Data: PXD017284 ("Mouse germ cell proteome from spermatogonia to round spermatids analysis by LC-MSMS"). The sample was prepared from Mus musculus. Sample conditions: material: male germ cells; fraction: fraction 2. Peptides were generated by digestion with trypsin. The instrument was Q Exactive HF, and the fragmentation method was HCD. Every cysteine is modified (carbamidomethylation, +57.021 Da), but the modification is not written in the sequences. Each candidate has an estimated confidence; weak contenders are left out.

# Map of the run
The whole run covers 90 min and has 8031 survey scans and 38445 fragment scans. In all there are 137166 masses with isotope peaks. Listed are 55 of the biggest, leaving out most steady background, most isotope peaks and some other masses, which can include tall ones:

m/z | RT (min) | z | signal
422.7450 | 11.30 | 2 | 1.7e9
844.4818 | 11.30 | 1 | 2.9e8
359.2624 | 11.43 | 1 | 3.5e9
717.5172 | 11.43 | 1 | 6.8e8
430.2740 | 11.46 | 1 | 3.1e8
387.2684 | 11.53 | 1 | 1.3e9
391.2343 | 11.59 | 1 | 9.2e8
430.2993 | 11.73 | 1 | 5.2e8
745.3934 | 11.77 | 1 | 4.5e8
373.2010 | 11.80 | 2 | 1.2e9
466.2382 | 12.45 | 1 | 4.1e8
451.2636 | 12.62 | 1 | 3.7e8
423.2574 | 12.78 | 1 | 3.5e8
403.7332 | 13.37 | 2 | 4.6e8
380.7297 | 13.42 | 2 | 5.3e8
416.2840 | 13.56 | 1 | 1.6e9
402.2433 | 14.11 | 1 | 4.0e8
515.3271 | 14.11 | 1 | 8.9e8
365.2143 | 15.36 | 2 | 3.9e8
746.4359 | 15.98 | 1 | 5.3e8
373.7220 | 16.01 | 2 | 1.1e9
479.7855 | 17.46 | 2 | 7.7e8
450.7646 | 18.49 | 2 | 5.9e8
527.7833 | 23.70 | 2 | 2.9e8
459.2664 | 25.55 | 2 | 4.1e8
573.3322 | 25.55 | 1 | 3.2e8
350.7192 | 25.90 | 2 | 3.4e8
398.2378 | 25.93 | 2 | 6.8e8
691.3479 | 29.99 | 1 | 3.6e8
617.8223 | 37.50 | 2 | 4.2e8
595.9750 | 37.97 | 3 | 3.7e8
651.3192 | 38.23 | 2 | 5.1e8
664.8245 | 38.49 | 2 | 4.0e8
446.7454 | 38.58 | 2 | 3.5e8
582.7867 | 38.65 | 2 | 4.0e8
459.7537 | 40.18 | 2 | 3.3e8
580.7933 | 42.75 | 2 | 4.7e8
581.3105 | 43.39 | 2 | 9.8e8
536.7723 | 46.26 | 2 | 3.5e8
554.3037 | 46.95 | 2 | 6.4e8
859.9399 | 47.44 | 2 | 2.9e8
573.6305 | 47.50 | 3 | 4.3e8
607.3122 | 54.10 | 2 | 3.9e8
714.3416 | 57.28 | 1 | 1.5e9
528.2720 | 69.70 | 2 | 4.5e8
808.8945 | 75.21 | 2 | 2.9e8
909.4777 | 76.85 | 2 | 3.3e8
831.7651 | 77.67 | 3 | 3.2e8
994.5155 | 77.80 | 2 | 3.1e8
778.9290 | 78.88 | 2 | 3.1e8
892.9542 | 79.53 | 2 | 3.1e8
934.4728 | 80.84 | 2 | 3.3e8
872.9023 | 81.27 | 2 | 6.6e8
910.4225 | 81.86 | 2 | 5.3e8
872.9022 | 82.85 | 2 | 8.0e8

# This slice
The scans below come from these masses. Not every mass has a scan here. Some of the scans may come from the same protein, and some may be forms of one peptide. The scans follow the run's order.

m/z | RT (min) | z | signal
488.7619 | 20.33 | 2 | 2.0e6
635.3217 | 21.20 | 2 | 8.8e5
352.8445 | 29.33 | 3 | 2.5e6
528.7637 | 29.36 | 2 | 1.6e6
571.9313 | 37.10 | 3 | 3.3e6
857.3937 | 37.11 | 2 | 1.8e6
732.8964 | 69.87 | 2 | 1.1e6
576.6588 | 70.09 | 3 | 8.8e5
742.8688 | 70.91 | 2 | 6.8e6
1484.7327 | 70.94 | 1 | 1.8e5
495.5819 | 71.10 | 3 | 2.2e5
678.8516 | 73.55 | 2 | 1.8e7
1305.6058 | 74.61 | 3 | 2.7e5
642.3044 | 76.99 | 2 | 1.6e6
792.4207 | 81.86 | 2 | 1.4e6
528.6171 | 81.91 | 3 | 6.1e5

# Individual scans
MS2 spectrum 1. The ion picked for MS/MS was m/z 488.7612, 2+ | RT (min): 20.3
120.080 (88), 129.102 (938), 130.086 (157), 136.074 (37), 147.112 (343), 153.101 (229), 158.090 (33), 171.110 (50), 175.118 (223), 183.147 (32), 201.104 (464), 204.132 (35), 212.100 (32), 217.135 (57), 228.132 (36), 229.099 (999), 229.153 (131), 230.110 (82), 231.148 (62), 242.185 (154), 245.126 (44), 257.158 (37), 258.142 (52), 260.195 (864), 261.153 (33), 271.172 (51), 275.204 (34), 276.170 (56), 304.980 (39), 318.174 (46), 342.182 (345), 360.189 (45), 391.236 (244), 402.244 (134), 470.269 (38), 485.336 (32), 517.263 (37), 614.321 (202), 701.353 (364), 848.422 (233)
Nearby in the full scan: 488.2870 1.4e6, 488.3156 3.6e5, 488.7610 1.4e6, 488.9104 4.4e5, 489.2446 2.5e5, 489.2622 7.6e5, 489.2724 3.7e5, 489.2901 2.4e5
Annotated peaks: 120.080 is immonium F; 158.090 is y1-NH3; 175.118 is y1; 276.170 is b2; 402.244 is y3; 614.321 is y5; 701.353 is y6; 848.422 is y7
Top candidate: KFSPDVQR [high]
Protein: Ubiquitin-conjugating enzyme E2 T (Ube2t, Q9CQ37)

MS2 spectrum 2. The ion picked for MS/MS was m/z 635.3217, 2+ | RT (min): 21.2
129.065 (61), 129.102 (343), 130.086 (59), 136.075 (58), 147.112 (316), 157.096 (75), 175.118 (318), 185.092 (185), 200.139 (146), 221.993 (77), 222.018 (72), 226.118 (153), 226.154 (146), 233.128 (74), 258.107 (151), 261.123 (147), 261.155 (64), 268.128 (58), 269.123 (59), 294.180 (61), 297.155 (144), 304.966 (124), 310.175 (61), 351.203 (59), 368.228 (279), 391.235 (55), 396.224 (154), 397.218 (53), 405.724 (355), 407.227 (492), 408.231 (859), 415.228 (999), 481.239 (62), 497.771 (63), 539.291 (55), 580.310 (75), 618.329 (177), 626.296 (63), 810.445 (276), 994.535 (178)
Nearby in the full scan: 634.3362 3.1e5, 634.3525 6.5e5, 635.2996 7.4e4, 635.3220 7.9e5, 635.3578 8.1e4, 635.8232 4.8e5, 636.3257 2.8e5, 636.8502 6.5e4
Annotated peaks: 129.102 is y1-H2O; 130.086 is y1-NH3; 147.112 is y1; 258.107 is b3-H2O; 261.155 is y2; 269.123 is int(PGN); 297.155 is int(PQA); 396.224 is int(PQAV); 397.218 is y8-NH3^2+; 405.724 is y8^2+; 415.228 is y4; 481.239 is int(PSPQA); 497.771 is y10^2+; 539.291 is y11-H2O^2+; 580.310 is int(PSPQAV); 810.445 is y8; 994.535 is y10
Top candidate: SSTPSPQAVPGNK [fairly high]
Protein: Protein MCM10 homolog (Mcm10, Q0VBD2)

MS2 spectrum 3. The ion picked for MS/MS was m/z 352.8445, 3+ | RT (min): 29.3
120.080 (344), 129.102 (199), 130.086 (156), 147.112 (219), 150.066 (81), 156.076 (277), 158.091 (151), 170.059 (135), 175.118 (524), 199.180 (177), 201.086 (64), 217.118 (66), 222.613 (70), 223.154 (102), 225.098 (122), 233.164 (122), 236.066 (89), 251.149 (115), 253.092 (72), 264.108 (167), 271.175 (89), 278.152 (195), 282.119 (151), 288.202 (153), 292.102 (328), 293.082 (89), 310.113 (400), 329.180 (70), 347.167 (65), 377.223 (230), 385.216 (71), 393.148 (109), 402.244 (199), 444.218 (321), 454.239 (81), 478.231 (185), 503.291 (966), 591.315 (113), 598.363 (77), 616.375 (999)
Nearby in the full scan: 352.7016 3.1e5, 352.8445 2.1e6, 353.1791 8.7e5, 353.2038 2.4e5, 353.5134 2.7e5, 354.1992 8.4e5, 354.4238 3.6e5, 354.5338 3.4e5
Annotated peaks: 158.091 is y1-NH3; 175.118 is y1; 223.154 is int(HL-CO); 225.098 is int(N(+0.98)H-CO); 251.149 is int(HL); 253.092 is int(N(+0.98)H); 271.175 is y2-NH3; 288.202 is y2; 310.113 is int(GN(+0.98)H); 329.180 is int(LTN); 347.167 is prec-NH3^3+; 377.223 is y6^2+; 385.216 is y3-NH3; 402.244 is y3; 454.239 is y8-H2O^2+; 503.291 is y4; 598.363 is y5-H2O; 616.375 is y5
Top candidate: MGN(+0.98)HLTNLR [fairly high]
Protein: Ferritin light chain 1 (Ftl1, P29391)

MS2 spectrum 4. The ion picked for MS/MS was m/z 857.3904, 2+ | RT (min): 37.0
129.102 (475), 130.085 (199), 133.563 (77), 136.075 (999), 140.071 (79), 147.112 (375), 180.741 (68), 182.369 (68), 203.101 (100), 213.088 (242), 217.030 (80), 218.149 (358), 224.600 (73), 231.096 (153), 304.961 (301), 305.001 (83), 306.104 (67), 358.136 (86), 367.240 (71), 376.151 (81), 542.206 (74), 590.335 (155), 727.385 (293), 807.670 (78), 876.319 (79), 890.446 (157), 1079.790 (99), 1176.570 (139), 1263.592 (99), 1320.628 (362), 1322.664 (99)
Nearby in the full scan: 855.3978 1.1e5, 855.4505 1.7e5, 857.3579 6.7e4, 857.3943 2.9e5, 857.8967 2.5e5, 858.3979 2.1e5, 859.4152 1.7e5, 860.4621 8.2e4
Annotated peaks: 129.102 is y1-H2O; 130.085 is y1-NH3; 136.075 is immonium Y; 147.112 is y1; 203.101 is a2; 213.088 is b2-H2O; 218.149 is y2; 231.096 is b2; 376.151 is b3-H2O; 590.335 is y5; 727.385 is y6; 890.446 is y7; 1176.570 is y10; 1263.592 is y11; 1320.628 is y12
Top candidate: ETYGSGTQYHMQLAK [high]
Protein: Vacuolar protein-sorting-associated protein 36 (Vps36, Q91XD6)

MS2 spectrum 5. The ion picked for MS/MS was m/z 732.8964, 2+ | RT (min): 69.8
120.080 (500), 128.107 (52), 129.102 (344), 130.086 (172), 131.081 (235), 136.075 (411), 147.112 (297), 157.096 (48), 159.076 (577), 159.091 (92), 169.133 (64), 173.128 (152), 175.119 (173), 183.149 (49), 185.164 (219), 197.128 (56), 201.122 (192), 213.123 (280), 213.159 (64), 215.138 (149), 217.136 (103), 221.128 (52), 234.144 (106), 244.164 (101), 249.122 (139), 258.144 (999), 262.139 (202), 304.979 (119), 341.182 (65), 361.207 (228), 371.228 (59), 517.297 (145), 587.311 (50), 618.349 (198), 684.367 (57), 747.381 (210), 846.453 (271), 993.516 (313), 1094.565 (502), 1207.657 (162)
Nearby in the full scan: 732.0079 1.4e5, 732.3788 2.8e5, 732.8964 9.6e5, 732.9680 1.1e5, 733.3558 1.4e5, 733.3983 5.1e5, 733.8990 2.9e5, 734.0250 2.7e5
Annotated peaks: 120.080 is immonium F; 129.102 is y1-H2O; 130.086 is y1-NH3; 131.081 is a2; 147.112 is y1; 157.096 is int(GV); 159.076 is b2; 185.164 is int(VI-CO); 197.128 is int(IT-H2O); 213.159 is int(VI); 215.138 is int(IT); 221.128 is int(TF-CO); 249.122 is int(TF); 258.144 is b3; 262.139 is y2; 361.207 is y3; 371.228 is b4; 517.297 is y5; 618.349 is y6; 747.381 is y7; 846.453 is y8; 993.516 is y9; 1094.565 is y10; 1207.657 is y11
Top candidate: SAVITFVETGVVDK [high]
Protein: N-myc-interactor (Nmi, O35309)

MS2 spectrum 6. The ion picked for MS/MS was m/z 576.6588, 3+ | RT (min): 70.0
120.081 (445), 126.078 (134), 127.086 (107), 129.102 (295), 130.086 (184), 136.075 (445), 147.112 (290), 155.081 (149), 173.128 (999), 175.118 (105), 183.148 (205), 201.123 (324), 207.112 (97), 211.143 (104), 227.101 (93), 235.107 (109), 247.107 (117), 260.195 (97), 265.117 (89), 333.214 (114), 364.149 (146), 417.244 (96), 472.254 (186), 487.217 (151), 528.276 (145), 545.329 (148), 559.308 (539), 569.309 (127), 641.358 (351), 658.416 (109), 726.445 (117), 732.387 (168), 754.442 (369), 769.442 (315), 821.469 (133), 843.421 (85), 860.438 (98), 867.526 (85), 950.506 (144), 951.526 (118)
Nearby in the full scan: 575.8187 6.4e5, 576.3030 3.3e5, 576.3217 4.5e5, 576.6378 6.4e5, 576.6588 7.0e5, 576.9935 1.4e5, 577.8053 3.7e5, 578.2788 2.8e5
Annotated peaks: 129.102 is y1-H2O; 130.086 is y1-NH3; 147.112 is y1; 201.123 is y2-NH3; 417.244 is y4; 528.276 is b4; 641.358 is b5; 726.445 is a6; 732.387 is y7; 754.442 is b6; 843.421 is y8-NH3; 860.438 is y8; 867.526 is b7
Top candidate: REELLLLQDSLAQAK as its M+1 isotope [high]
Protein: Centriolin (Cntrl, A2AL36)

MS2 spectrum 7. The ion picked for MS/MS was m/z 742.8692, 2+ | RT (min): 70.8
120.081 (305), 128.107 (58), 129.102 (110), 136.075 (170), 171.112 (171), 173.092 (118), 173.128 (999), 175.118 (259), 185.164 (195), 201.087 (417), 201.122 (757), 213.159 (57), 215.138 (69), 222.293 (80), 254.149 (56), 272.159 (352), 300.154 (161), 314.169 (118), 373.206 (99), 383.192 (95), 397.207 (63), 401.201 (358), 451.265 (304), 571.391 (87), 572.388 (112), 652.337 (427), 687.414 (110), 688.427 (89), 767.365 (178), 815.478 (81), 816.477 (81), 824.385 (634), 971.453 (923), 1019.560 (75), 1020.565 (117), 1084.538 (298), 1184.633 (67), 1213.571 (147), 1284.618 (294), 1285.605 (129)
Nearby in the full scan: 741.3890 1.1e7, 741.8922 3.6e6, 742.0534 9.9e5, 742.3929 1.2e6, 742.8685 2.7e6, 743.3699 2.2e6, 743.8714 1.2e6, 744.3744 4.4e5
Annotated peaks: 120.081 is immonium F; 136.075 is immonium Y; 171.112 is int(VA); 173.092 is int(AE-CO); 173.128 is a2; 175.118 is y1; 201.087 is int(AE); 201.122 is b2; 254.149 is b3-H2O; 272.159 is b3; 300.154 is int(VAE); 314.169 is int(AEI); 373.206 is a4; 383.192 is b4-H2O; 401.201 is b4; 451.265 is y3; 652.337 is y5; 767.365 is y6; 824.385 is y7; 971.453 is y8; 1084.538 is y9; 1213.571 is y10; 1284.618 is y11
Top candidate: TVAEIFGN(+0.98)SNYLR [fairly high]
Protein: 26S proteasome non-ATPase regulatory subunit 5 (Psmd5, Q8BJY1)

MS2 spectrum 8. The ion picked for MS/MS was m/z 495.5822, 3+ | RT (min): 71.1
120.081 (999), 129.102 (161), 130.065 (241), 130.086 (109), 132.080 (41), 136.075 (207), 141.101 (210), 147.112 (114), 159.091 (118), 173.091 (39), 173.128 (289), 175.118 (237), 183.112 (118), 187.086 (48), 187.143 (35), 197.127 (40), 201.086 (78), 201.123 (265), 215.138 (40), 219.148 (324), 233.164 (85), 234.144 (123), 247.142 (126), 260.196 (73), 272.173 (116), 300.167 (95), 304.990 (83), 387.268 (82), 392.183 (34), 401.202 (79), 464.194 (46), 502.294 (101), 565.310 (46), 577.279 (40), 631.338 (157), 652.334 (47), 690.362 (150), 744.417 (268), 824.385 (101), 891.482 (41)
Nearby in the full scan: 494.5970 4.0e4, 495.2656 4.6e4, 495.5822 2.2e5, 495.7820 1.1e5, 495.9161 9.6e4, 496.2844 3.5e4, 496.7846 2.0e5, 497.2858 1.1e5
Same neutral mass as scan 7, at another charge and at about the same time. Shared peaks include scan 7's b2, b4, y1, y5 and y7.
Annotated peaks: 120.081 is immonium F; 136.075 is immonium Y; 173.091 is int(AE-CO); 173.128 is a2; 175.118 is y1; 183.112 is b2-H2O; 201.086 is int(AE); 201.123 is b2; 401.202 is b4; 565.310 is y4; 652.334 is y5; 824.385 is y7
Top candidate: TVAEIFGN(+0.98)SNYLR [fairly high]
Protein: 26S proteasome non-ATPase regulatory subunit 5 (Psmd5, Q8BJY1)

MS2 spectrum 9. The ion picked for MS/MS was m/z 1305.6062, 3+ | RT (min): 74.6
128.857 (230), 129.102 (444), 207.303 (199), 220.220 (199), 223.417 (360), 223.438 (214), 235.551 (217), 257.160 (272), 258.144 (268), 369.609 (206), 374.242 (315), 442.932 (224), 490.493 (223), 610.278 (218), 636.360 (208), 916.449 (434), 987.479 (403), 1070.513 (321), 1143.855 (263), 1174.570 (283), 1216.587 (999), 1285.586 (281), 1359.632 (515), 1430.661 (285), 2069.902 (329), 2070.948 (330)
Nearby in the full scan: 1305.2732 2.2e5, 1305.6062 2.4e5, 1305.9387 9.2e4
Annotated peaks: 129.102 is y1-H2O; 257.160 is y2-H2O; 258.144 is y2-NH3; 374.242 is y3; 916.449 is y8; 987.479 is y9; 1216.587 is b10; 1359.632 is y11
Top candidate: KAVEFHEDLFPDTAGSVPASDAHMWWAGDNQQVQK as its M+3 isotope [low]
Protein: Coronin-7 (Coro7, Q9D2V7), if the peptide is right

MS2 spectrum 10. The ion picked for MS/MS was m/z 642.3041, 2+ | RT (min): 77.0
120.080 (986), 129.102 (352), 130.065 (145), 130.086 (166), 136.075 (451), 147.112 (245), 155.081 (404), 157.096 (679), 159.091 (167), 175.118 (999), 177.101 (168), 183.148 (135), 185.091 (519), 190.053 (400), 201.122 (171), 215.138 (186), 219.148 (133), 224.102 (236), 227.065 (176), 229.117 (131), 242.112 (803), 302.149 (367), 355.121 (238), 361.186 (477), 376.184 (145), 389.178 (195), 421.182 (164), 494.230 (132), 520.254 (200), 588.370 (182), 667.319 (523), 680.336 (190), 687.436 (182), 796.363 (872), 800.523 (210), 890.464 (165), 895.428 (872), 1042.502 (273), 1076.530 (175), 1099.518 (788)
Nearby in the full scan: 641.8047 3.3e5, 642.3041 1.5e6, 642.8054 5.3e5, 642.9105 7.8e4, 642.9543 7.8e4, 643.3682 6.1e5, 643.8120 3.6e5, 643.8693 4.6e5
Annotated peaks: 120.080 is immonium F; 155.081 is int(PG); 157.096 is a2; 175.118 is y1; 185.091 is b2; 201.122 is int(VE-CO); 224.102 is b3-H2O; 229.117 is int(VE); 242.112 is b3; 302.149 is int(PGF); 361.186 is a4; 376.184 is int(FVE); 389.178 is b4; 421.182 is y3; 520.254 is y4; 667.319 is y5; 796.363 is y6; 895.428 is y7; 1042.502 is y8; 1099.518 is y9
Top candidate: SPGFVEFVMDR [high]
Protein: 26S proteasome non-ATPase regulatory subunit 5 (Psmd5, Q8BJY1)

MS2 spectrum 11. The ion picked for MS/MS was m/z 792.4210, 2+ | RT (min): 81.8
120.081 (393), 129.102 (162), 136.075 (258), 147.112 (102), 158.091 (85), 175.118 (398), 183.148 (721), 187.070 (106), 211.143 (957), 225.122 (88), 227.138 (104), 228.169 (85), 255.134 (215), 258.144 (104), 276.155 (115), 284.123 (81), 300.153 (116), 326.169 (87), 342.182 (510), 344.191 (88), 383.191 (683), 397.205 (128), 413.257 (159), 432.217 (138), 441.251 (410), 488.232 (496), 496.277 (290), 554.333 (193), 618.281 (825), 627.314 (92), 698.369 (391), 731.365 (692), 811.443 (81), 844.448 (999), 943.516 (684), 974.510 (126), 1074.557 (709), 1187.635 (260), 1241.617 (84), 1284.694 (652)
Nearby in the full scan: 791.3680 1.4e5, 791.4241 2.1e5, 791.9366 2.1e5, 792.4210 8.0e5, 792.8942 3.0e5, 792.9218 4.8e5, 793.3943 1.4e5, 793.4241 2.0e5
Annotated peaks: 158.091 is y1-NH3; 175.118 is y1; 183.148 is int(IP-CO); 187.070 is b2; 211.143 is int(IP); 300.153 is b3; 326.169 is int(DIP); 342.182 is int(PLM); 397.205 is b4; 432.217 is y3; 441.251 is int(PLMV); 554.333 is int(PLMVI); 618.281 is y5; 731.365 is y6; 844.448 is y7; 943.516 is y8; 1074.557 is y9; 1187.635 is y10; 1284.694 is y11
Top candidate: ADIPLMVIIGEQER [high]
Protein: Histidine--tRNA ligase, mitochondrial (Hars2, Q99KK9)

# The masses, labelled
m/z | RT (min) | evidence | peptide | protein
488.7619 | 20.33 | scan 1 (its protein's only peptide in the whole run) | KFSPDVQR | Ube2t (rests on one peptide)
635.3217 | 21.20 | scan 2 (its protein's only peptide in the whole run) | SSTPSPQAVPGNK | Mcm10 (rests on one peptide)
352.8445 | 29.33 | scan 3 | MGN(+0.98)HLTNLR | Ftl1
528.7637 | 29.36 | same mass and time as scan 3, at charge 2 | MGN(+0.98)HLTNLR | Ftl1
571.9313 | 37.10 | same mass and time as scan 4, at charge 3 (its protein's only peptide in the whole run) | ETYGSGTQYHMQLAK | Vps36 (rests on one peptide)
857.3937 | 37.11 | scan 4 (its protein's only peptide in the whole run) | ETYGSGTQYHMQLAK | Vps36 (rests on one peptide)
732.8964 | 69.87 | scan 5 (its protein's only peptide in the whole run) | SAVITFVETGVVDK | Nmi (rests on one peptide)
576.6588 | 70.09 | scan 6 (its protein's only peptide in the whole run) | REELLLLQDSLAQAK as its M+1 isotope | Cntrl (rests on one peptide)
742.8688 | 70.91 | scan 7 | TVAEIFGN(+0.98)SNYLR | Psmd5
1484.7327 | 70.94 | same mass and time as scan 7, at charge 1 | TVAEIFGN(+0.98)SNYLR | Psmd5
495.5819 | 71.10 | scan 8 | TVAEIFGN(+0.98)SNYLR | Psmd5
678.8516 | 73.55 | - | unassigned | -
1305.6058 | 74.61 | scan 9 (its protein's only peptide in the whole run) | KAVEFHEDLFPDTAGSVPASDAHMWWAGDNQQVQK as its M+3 isotope (uncertain) | Coro7, if the peptide is right (rests on one peptide)
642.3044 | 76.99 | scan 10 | SPGFVEFVMDR | Psmd5
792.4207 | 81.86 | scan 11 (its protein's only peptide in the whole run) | ADIPLMVIIGEQER | Hars2 (rests on one peptide)
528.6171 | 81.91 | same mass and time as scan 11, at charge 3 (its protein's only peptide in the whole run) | ADIPLMVIIGEQER | Hars2 (rests on one peptide)

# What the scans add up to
- Scans 7, 8 and 10: 2 peptides of 26S proteasome non-ATPase regulatory subunit 5 (Psmd5, Q8BJY1). These scans cover residues 434-444 and 468-480 of its 504 residues.